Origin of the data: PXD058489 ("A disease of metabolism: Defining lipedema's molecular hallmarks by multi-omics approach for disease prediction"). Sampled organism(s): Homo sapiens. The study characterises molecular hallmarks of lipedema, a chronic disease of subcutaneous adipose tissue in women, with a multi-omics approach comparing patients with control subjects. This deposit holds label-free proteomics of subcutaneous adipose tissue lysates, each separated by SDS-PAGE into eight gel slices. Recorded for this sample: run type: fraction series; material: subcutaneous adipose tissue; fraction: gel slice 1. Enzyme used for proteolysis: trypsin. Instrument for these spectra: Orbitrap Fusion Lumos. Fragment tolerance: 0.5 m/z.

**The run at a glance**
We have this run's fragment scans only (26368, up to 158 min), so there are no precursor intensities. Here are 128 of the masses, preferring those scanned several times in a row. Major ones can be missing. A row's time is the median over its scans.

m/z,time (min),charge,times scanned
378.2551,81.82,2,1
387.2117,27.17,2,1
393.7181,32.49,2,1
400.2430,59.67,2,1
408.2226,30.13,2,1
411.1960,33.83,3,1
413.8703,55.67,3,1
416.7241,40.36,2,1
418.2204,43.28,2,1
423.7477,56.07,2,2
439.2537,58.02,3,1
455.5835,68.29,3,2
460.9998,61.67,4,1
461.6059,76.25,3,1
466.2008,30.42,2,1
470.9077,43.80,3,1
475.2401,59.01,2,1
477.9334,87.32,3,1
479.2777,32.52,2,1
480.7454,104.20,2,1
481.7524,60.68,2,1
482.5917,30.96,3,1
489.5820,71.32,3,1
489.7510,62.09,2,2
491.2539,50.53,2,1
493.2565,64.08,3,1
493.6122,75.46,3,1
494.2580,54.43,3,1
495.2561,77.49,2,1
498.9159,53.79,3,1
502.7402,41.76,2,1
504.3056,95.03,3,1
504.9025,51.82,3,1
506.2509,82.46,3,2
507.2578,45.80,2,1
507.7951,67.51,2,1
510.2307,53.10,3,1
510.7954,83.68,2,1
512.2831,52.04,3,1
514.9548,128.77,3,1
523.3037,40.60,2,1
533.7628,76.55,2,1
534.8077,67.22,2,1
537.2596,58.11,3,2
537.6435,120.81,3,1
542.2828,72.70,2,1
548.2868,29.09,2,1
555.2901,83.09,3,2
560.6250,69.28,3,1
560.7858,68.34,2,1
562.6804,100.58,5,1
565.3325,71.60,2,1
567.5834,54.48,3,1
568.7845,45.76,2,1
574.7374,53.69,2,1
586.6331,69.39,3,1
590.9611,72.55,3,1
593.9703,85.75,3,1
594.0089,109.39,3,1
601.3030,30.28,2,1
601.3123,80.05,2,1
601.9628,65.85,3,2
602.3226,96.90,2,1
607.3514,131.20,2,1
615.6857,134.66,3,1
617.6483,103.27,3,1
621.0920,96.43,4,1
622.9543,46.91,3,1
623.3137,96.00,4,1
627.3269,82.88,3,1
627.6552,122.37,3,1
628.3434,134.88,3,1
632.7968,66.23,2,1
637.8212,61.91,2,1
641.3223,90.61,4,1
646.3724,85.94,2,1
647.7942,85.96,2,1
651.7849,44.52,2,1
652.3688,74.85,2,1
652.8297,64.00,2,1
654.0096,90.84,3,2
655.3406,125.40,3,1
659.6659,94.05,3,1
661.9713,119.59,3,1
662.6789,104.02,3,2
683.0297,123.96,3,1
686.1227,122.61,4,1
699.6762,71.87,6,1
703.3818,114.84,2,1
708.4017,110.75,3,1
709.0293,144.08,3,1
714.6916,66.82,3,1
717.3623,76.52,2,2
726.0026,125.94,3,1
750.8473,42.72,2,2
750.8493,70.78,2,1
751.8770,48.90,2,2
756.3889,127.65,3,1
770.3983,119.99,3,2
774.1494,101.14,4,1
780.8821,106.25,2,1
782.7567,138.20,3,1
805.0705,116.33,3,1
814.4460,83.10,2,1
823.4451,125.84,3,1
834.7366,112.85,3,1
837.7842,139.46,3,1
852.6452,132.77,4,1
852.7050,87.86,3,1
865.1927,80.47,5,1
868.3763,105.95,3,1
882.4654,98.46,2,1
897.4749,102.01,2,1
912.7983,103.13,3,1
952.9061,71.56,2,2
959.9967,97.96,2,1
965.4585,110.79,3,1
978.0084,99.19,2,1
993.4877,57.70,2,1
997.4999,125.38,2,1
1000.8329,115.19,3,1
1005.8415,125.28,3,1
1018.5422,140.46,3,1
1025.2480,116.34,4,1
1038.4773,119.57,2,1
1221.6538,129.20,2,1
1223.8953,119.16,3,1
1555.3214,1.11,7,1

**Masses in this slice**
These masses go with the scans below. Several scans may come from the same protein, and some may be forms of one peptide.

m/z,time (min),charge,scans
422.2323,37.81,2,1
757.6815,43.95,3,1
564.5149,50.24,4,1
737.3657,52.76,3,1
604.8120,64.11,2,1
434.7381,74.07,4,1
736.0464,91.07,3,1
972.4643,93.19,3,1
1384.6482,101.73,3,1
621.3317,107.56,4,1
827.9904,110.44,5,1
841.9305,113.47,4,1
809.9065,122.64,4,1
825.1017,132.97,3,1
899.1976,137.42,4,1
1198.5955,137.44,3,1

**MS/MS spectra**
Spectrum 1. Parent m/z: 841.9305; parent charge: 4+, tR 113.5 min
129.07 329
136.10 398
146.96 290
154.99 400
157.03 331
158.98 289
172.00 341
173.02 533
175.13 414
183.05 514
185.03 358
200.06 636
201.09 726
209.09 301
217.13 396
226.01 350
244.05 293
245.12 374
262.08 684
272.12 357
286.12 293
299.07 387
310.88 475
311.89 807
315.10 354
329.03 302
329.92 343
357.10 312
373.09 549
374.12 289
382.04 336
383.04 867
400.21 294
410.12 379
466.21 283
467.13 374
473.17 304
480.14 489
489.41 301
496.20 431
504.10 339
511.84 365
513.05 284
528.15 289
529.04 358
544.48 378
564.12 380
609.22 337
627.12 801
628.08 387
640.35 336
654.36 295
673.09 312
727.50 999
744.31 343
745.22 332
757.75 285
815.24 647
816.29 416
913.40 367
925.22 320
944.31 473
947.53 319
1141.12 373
Leading candidate: QAEAILSNQEYTLAHLEPPDSLEAAEAGIRK [very high, 99%]
From: Spectrin beta chain, erythrocytic (SPTB, P11277)
Ion assignments: {"Y immonium": 136.10, "y1+": 146.96, "a2+": 172.00, "b2+": 200.06, "y2-NH3+": 286.12, "b3+": 329.03, "b4+": 400.21, "y4+": 473.17, "y15+++": 528.15, "y5+": 544.48, "y6+ or y19+++": 673.09, "y7+": 744.31, "y8+": 815.24, "y8+ iso1": 816.29, "y9+": 944.31, "y21++": 1141.12}

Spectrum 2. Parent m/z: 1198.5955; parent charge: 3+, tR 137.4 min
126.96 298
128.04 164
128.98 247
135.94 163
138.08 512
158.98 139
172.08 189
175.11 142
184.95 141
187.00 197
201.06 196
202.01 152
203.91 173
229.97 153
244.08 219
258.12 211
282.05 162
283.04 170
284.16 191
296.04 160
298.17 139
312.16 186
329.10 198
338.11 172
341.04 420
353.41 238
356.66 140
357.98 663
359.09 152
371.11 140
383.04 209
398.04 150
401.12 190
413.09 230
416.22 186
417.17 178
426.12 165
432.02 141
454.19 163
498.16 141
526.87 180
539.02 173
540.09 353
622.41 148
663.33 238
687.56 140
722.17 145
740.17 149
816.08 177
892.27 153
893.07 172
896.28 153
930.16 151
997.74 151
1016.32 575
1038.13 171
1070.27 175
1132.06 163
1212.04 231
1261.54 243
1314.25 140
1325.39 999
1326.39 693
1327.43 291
Leading candidate: (+43.01)-DAKQAEAILSNQEYTLAHLEPPDSLEAAEAGIR [very low, 20%]; else DAK(+43.01)QAEAILSNQEYTLAHLEPPDSLEAAEAGIR [very low, 10%]; else none of these [moderate, 70%]
Localization is not certain.
From: Spectrin beta chain, erythrocytic (SPTB, P11277), if the peptide is right
Ion assignments (best match): {"Y immonium": 135.94, "b1+": 158.98, "y1+": 175.11, "b2+": 229.97, "b3-NH3+": 341.04, "b3+": 357.98, "b3+ iso1": 359.09, "y4-H2O+": 398.04, "y4+": 416.22, "b5-H2O+": 539.02, "b5-NH3+": 540.09, "y13++": 663.33, "b7-NH3+": 740.17, "y8+": 816.08, "y10+": 1016.32, "b10+ or b19++": 1070.27, "y13+": 1325.39, "y13+ iso1": 1326.39}

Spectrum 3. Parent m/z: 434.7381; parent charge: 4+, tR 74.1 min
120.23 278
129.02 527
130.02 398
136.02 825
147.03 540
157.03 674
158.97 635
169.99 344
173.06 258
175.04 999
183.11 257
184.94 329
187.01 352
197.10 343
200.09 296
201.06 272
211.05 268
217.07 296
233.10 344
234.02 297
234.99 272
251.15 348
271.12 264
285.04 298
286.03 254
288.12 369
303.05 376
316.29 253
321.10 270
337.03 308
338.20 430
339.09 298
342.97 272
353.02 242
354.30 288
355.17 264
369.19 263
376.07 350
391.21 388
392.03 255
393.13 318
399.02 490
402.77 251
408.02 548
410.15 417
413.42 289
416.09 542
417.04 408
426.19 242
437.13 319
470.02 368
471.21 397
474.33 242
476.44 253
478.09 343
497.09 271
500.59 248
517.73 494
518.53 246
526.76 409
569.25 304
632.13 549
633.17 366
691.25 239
Leading candidate: KLENM(+15.99)YHLFQLKR [very high, 98%]
From: Spectrin beta chain, erythrocytic (SPTB, P11277)
Ion assignments: {"Y immonium": 136.02, "y1+": 175.04, "y2-H2O+": 285.04, "y2+": 303.05, "b3-H2O+": 353.02, "y6++": 402.77, "y3+": 416.09, "y7++": 471.21, "b5+": 632.13, "y5+": 691.25}

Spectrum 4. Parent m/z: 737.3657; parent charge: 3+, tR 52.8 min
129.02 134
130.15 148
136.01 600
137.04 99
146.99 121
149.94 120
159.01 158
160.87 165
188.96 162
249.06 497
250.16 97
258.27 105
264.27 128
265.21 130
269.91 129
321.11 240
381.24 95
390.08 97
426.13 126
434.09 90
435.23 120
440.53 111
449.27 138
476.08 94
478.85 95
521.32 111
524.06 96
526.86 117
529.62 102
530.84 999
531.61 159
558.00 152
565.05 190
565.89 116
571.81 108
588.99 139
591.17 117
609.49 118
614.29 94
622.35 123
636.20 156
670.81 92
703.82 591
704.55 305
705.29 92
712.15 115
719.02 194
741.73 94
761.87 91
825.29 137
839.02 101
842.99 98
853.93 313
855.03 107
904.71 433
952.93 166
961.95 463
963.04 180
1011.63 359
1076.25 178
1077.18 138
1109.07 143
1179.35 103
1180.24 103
Leading candidate: TSVDTGQVSRPENPSQPASPR [very high, 99%]
From: PDZ domain-containing protein 2 (PDZD2, O15018)
Ion assignments: {"b2+": 188.96, "y5++": 264.27, "b11++": 565.05, "y20+++": 703.82, "y13++": 712.15, "y14++": 761.87, "y15++": 825.29, "y16++": 853.93, "y17++": 904.71, "y18++": 961.95, "y19++": 1011.63}

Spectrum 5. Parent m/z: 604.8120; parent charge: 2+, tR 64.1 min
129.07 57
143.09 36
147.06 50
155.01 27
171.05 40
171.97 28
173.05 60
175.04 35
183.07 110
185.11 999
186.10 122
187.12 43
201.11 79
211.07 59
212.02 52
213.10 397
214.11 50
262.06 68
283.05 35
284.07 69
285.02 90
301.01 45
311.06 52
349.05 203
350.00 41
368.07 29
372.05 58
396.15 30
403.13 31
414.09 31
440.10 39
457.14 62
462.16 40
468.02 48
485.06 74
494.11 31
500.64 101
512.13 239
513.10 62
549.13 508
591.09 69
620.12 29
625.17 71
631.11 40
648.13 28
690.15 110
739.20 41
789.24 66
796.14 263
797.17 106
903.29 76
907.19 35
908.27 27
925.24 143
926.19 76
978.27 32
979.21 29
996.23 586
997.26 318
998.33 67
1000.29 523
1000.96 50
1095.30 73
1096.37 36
Leading candidate: LVAEGNLYSDK [very high, 99%]
From: Spectrin beta chain, erythrocytic (SPTB, P11277)
Ion assignments: {"y1-H2O+": 129.07, "y1+": 147.06, "a2+": 185.11, "b2+": 213.10, "y2+": 262.06, "b3+": 284.07, "y3+": 349.05, "y3+ iso1": 350.00, "y4-H2O+": 494.11, "y4+": 512.13, "y4+ iso1": 513.10, "y5+": 625.17, "y6+": 739.20, "y7+": 796.14, "y7+ iso1": 797.17, "y8-H2O+": 907.19, "y8+": 925.24, "y8+ iso1": 926.19, "y9-H2O+": 978.27, "y9+": 996.23, "y9+ iso1": 997.26, "y10+": 1095.30, "y10+ iso1": 1096.37}

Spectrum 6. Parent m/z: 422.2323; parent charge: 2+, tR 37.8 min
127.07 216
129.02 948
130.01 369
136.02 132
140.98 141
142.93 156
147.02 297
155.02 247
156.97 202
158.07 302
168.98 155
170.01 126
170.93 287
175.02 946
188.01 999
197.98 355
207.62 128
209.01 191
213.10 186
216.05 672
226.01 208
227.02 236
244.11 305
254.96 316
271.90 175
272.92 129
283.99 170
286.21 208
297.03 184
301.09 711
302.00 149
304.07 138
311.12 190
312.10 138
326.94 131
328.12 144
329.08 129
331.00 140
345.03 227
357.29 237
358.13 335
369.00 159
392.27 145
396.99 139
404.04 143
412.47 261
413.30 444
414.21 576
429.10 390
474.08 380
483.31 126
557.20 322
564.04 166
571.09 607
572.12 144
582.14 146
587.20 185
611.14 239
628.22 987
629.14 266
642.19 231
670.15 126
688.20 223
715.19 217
Leading candidate: QSSPISPK [high, 90%]
From: Thrombospondin type-1 domain-containing protein 1 (THSD1, Q9NS62)
Ion assignments: {"y1-H2O+": 129.02, "y1+": 147.02, "a2+": 188.01, "b2-H2O+": 197.98, "b2+": 216.05, "y2-H2O+": 226.01, "y2+": 244.11, "y3+": 331.00, "y7++": 358.13, "parent-H2O++": 413.30, "b6-H2O+": 582.14, "y6+": 628.22, "y6+ iso1": 629.14, "y7+": 715.19}

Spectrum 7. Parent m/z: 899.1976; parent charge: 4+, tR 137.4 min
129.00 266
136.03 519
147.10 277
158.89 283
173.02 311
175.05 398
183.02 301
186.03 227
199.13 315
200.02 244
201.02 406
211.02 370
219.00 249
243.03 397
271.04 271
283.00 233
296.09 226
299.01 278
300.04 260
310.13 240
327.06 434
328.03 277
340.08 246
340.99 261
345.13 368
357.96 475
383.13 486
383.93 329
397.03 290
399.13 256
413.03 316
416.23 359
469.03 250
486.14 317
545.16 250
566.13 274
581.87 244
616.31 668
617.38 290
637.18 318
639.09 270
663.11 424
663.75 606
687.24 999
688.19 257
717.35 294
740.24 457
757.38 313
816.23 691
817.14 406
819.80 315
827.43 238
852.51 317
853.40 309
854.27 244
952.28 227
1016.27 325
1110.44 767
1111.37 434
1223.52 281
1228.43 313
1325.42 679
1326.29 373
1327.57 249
Leading candidate: DAK(+43.01)QAEAILSNQEYTLAHLEPPDSLEAAEAGIR [low, 60%]; else (+43.01)-DAKQAEAILSNQEYTLAHLEPPDSLEAAEAGIR [very low, 25%]; else none of these [very low, 15%]
Localization is not certain.
From: Spectrin beta chain, erythrocytic (SPTB, P11277)
Ion assignments (best match): {"Y immonium": 136.03, "a2+": 158.89, "y3++": 173.02, "y1+": 175.05, "y2-NH3+": 271.04, "y3-H2O+": 327.06, "b3-H2O+": 340.08, "b3-NH3+": 340.99, "y3+": 345.13, "b3+": 357.96, "y4-NH3+": 399.13, "y4+": 416.23, "b4-NH3+": 469.03, "b4+": 486.14, "y5+": 545.16, "y11++": 566.13, "y6+": 616.31, "y6+ iso1": 617.38, "y7+": 687.24, "y7+ iso1": 688.19, "b7+ or b20+++": 757.38, "y8+": 816.23, "y8+ iso1": 817.14, "y10+": 1016.27, "b22-NH3++ or b22-H2O++": 1223.52, "y12+": 1228.43, "y13+": 1325.42, "y13+ iso1": 1326.29}

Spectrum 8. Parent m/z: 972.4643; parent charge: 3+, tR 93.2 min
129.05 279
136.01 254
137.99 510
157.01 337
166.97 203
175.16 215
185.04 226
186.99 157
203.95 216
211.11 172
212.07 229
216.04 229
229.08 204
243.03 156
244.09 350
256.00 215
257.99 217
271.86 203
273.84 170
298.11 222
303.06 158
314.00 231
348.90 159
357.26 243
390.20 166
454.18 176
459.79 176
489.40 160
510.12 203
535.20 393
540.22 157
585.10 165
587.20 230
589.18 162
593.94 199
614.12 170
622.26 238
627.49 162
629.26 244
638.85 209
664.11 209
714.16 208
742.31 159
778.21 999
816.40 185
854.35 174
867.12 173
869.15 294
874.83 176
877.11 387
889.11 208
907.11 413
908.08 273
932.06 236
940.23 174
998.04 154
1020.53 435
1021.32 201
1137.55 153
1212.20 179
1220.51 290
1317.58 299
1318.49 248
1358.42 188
Leading candidate: ALEM(+15.99)TGIHAPESSQEPSLLEGADSVSSR picked at isotope +1 [very high, 99%]
From: PDZ domain-containing protein 2 (PDZD2, O15018)
Ion assignments: {"a2+ or y1-H2O+": 157.01, "b2-H2O+": 166.97, "y1+ or y3++": 175.16, "b2+": 185.04, "y2-H2O+": 244.09, "b3+": 314.00, "y3+": 348.90, "y9++": 454.18, "y5+": 535.20, "b12++": 627.49, "b7-H2O+": 714.16, "y8+": 778.21, "b8+": 869.15, "y17++": 874.83, "y9+": 907.11, "y9+ iso1": 908.08, "b9+": 940.23, "y10+": 1020.53, "y12+": 1220.51, "y13+": 1317.58, "y13+ iso1": 1318.49}

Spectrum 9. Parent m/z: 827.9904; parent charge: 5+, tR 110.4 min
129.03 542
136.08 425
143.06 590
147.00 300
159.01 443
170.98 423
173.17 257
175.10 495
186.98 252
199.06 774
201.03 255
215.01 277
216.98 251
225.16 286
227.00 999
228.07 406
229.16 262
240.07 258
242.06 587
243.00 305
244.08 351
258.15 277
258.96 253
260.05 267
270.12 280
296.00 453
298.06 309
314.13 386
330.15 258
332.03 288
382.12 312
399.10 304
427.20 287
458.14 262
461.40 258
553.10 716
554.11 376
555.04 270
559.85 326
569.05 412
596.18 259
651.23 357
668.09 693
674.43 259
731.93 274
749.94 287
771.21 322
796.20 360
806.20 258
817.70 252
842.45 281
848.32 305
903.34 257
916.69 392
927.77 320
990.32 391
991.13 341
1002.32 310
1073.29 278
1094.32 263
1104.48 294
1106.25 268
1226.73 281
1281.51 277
Leading candidate: AVASEDMPESLPEAEQLLQ(+0.98)QHAGIKDEIDGHQDSYQR [very low, 20%]; else AVASEDMPESLPEAEQLLQQ(+0.98)HAGIKDEIDGHQDSYQR [very low, 20%]; else AVASEDMPESLPEAEQLLQQHAGIKDEIDGHQDSYQR picked at isotope +1 [very low, 15%]; else AVASEDMPESLPEAEQLLQQHAGIKDEIDGHQ(+0.98)DSYQR [very low, 15%]; else none of these [very low, 30%]
From: Spectrin beta chain, erythrocytic (SPTB, P11277), if the peptide is right
Ion assignments (best match): {"Y immonium": 136.08, "a2+": 143.06, "b2+": 170.98, "y1+": 175.10, "b3+": 242.06, "b5+": 458.14, "y4+": 553.10, "y5+": 668.09, "y11++": 674.43, "y12++": 731.93, "y6+": 796.20, "y8+": 990.32, "y19-H2O++": 1104.48, "y21++": 1226.73, "y22-H2O++": 1281.51}

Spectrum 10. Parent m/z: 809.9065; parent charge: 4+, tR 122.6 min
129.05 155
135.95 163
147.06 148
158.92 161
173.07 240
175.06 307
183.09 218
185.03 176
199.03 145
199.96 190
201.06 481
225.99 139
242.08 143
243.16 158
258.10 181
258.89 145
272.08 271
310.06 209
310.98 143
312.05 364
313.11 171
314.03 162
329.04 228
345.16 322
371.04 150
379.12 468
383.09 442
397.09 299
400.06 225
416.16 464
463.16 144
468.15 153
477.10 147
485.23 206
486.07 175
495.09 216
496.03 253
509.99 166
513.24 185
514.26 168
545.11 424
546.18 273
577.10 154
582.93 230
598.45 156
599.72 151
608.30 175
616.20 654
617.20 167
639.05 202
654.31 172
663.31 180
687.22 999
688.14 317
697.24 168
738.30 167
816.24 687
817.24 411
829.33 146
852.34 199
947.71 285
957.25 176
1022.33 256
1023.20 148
Relative to scan 1, the neutral mass is about 128.10 Da lighter. Recurring here: that scan's b2+, b3+ and b4+. Moved by the same mass: scan 1's y4+ to 345.16 (y3+ here), y5+ to 416.16 (y4+ here), y7+ to 616.20 (y6+ here), y8+ to 687.22 (y7+ here), y9+ to 816.24 (y8+ here).
Leading candidate: QAEAILSNQEYTLAHLEPPDSLEAAEAGIR [high, 90%]
From: Spectrin beta chain, erythrocytic (SPTB, P11277)
Ion assignments: {"Y immonium": 135.95, "y3++": 173.07, "y1+": 175.06, "b2+": 199.96, "b3-NH3+": 312.05, "b3+": 329.04, "y3+": 345.16, "b4-NH3+": 383.09, "b4+": 400.06, "y4+": 416.16, "b5+": 513.24, "y5+": 545.11, "y6+": 616.20, "y6+ iso1": 617.20, "y13++": 663.31, "y7+": 687.22, "y7+ iso1": 688.14, "y8+": 816.24, "y8+ iso1": 817.24}

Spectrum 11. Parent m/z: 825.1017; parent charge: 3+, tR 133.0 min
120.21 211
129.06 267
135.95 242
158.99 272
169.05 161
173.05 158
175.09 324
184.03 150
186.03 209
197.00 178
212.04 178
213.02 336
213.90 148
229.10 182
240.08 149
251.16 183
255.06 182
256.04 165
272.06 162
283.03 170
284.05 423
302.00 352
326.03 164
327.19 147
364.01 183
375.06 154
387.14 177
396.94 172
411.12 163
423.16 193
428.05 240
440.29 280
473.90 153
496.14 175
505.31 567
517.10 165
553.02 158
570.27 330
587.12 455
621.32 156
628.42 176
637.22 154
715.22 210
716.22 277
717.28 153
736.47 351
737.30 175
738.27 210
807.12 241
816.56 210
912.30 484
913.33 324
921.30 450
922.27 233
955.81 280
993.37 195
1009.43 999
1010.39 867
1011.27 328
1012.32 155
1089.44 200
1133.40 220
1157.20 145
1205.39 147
Leading candidate: LHLSGIDANPN(+0.98)ALFPPVEFPAPR [moderate, 70%]; else LHLSGIDAN(+0.98)PNALFPPVEFPAPR [very low, 20%]
Localization is not certain.
From: Fatty acid synthase (FASN, P49327)
Ion assignments (best match): {"y1+": 175.09, "b2+": 251.16, "y2-NH3+ or b5++": 255.06, "y2+": 272.06, "y3-NH3+": 326.03, "b3+": 364.01, "y4-NH3+ or a4+": 423.16, "y4+": 440.29, "y9++": 505.31, "y5+": 587.12, "b6+": 621.32, "y6+": 716.22, "y6+ iso1": 717.28, "b7+": 736.47, "b7+ iso1": 737.30, "b8+": 807.12, "y8+": 912.30, "y8+ iso1": 913.33, "b9+": 921.30, "b9+ iso1": 922.27, "y9+": 1009.43, "b11+": 1133.40}

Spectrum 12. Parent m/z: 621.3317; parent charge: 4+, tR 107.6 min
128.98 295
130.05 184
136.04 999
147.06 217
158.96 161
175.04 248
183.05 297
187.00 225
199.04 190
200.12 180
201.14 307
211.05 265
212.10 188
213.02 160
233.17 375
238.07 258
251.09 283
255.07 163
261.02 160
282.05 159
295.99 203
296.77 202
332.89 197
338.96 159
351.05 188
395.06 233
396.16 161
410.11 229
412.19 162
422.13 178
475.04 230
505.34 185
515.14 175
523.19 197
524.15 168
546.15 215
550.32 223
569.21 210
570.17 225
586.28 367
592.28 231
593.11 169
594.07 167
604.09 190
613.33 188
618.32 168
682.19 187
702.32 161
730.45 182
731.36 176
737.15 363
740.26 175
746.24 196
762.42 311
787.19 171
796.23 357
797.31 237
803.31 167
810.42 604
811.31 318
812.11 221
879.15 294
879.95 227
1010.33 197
Leading candidate: LPLAQSADYGTNLQTVQLFM(+15.99)KK [very high, 99%]
From: Spectrin beta chain, erythrocytic (SPTB, P11277)
Ion assignments: {"Y immonium": 136.04, "y1+": 147.06, "a2+": 183.05, "b2+": 211.05, "b4+": 395.06, "y3+": 422.13, "b5+": 523.19, "b11-H2O++": 550.32, "y4+": 569.21, "b6-H2O+": 592.28, "y5+": 682.19, "b14++": 737.15, "y13++": 762.42, "b15++": 787.19, "b8+": 796.23, "b8+ iso1": 797.31, "y6+": 810.42, "y6+ iso1": 811.31, "y8+": 1010.33}

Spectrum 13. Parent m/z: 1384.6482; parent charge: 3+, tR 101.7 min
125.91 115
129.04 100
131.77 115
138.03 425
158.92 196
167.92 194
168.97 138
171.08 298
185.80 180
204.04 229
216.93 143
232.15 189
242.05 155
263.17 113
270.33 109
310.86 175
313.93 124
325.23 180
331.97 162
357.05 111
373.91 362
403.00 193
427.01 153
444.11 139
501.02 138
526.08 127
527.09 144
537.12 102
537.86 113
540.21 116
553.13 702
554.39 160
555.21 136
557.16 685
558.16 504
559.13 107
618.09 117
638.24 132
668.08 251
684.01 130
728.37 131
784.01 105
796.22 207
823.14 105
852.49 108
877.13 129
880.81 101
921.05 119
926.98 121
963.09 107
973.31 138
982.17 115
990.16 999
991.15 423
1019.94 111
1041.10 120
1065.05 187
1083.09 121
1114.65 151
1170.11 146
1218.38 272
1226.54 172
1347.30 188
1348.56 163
Leading candidate: AVASEDM(+15.99)PESLPEAEQLLQQHAGIKDEIDGHQDSYQR picked at isotope +1 [high, 85%]; else none of these [very low, 15%]
From: Spectrin beta chain, erythrocytic (SPTB, P11277)
Ion assignments: {"b2+": 171.08, "b3+": 242.05, "y4+": 553.13, "y5+": 668.08, "y6+": 796.22, "y14++": 852.49, "y15++": 880.81, "y8-NH3+": 973.31, "y8+": 990.16, "y8+ iso1": 991.15, "b20-H2O++": 1083.09, "y10+": 1218.38, "y11+": 1347.30}

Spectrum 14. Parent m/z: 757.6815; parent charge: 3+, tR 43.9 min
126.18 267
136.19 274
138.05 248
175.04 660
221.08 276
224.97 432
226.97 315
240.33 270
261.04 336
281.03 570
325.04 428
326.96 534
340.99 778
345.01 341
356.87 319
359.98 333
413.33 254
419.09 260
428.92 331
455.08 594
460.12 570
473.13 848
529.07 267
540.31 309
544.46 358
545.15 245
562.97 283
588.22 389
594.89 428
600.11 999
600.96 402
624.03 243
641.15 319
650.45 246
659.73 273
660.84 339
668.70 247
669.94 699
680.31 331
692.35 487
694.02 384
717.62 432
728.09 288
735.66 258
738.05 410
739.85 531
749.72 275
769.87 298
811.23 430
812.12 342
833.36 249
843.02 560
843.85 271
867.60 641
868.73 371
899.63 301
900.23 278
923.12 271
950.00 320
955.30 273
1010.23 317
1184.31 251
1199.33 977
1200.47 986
Leading candidate: ESQQLM(+15.99)DSHPEQKEDIGQR [very high, 99%]
From: Spectrin beta chain, erythrocytic (SPTB, P11277)
Ion assignments: {"y1+": 175.04, "b3+": 345.01, "y3+": 359.98, "b4-H2O+ or y4-H2O+": 455.08, "y4+ or b4+": 473.13, "y5+": 588.22, "y11-H2O++": 659.73, "y11++": 668.70, "y13++": 769.87, "b14-H2O++": 833.36, "b15++ or y15++": 899.63, "y10+": 1199.33}

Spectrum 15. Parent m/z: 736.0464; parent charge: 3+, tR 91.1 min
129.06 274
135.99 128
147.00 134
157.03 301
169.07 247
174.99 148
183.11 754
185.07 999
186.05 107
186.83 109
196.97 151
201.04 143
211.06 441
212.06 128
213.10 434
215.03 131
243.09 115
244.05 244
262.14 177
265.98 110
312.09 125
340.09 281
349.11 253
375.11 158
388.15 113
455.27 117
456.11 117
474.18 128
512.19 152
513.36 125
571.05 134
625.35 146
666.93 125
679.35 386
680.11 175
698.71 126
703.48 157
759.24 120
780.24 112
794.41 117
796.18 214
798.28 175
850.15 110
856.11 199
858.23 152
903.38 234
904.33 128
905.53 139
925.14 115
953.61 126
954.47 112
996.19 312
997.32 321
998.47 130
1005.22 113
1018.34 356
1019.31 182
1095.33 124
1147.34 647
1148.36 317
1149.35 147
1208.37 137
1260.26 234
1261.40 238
Relative to scan 5, this peptide measures about 997.51 Da heavier. The peaks in common include that scan's y2+, y3+, y4+, y5+, y7+, y8+, y9+ and y10+.
Leading candidate: VLSPVDSGN(+0.98)KLVAEGNLYSDK [high, 90%]
From: Spectrin beta chain, erythrocytic (SPTB, P11277)
Ion assignments: {"y1-H2O+": 129.06, "Y immonium": 135.99, "y1+": 147.00, "y3++": 174.99, "a2+": 185.07, "b2+": 213.10, "y2-H2O+": 244.05, "y2+": 262.14, "y3+": 349.11, "y4+": 512.19, "y16+++": 571.05, "y5+": 625.35, "y7+": 796.18, "y15++": 798.28, "y16++": 856.11, "y17++": 905.53, "y8+": 925.14, "y9+": 996.19, "y19++": 997.32, "y10+": 1095.33, "y11+": 1208.37}

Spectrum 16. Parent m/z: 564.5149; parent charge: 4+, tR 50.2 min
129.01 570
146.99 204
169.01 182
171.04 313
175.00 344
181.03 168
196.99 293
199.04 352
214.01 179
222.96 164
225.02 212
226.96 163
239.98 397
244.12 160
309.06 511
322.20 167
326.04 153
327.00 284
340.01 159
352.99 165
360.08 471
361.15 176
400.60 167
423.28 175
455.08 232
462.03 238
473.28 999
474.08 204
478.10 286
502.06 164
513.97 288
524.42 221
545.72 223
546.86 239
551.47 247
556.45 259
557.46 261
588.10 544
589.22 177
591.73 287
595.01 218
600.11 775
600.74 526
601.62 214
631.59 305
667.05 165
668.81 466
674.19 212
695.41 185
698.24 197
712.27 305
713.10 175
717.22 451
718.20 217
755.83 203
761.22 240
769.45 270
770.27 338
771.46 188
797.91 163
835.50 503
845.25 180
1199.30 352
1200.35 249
Relative to scan 14, this peptide measures about 15.99 Da lighter. The peaks in common include scan 14's y1+, y3+, y5+, y10+ and y11++.
Leading candidate: ESQQLMDSHPEQKEDIGQR [very high, 99%]
From: Spectrin beta chain, erythrocytic (SPTB, P11277)
Ion assignments: {"y1+": 175.00, "b2-H2O+": 199.04, "b3-H2O+": 327.00, "y3+": 360.08, "y10+++": 400.60, "y7++": 423.28, "b4-H2O+ or y4-H2O+": 455.08, "y4+": 473.28, "y14+++": 557.46, "y5+": 588.10, "y5+ iso1": 589.22, "y15+++ or b15+++": 595.01, "y10++": 600.11, "y11++": 668.81, "y12++": 712.27, "y6+ or b6+": 717.22, "y13++ or b13++": 770.27, "y14++": 835.50, "y7+": 845.25, "y10+": 1199.30, "y10+ iso1": 1200.35}

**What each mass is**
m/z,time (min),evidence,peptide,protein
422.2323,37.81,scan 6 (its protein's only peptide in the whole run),QSSPISPK,THSD1 (rests on one peptide)
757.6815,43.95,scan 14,ESQQLM(+15.99)DSHPEQKEDIGQR,SPTB
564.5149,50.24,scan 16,ESQQLMDSHPEQKEDIGQR,SPTB
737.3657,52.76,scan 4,TSVDTGQVSRPENPSQPASPR,PDZD2
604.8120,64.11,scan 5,LVAEGNLYSDK,SPTB
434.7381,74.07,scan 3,KLENM(+15.99)YHLFQLKR,SPTB
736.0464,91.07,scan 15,VLSPVDSGN(+0.98)KLVAEGNLYSDK,SPTB
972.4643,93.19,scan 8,ALEM(+15.99)TGIHAPESSQEPSLLEGADSVSSR picked at isotope +1,PDZD2
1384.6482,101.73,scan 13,AVASEDM(+15.99)PESLPEAEQLLQQHAGIKDEIDGHQDSYQR picked at isotope +1,SPTB
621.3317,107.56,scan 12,LPLAQSADYGTNLQTVQLFM(+15.99)KK,SPTB
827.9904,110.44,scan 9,AVASEDMPESLPEAEQLLQ(+0.98)QHAGIKDEIDGHQDSYQR (only a guess),"SPTB, if the peptide is right"
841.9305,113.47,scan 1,QAEAILSNQEYTLAHLEPPDSLEAAEAGIRK,SPTB
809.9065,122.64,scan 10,QAEAILSNQEYTLAHLEPPDSLEAAEAGIR,SPTB
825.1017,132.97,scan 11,LHLSGIDANPN(+0.98)ALFPPVEFPAPR (site uncertain),FASN
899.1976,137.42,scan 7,DAK(+43.01)QAEAILSNQEYTLAHLEPPDSLEAAEAGIR (site uncertain),SPTB
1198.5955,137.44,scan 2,(+43.01)-DAKQAEAILSNQEYTLAHLEPPDSLEAAEAGIR (only a guess),"SPTB, if the peptide is right"

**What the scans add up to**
- Scans 1, 3, 5, 7, 10, 12, 13, 14, 15 and 16: 9 peptides of Spectrin beta chain, erythrocytic (SPTB, P11277). These scans cover residues 1017-1035, 1083-1119, 1176-1209, 1224-1244, 1498-1519 and 1685-1697 of its 2137 residues. Scans 2 and 9 may belong here too.
- Scans 4 and 8: 2 peptides of PDZ domain-containing protein 2 (PDZD2, O15018). These scans cover residues 1252-1272 and 1361-1388 of its 2839 residues.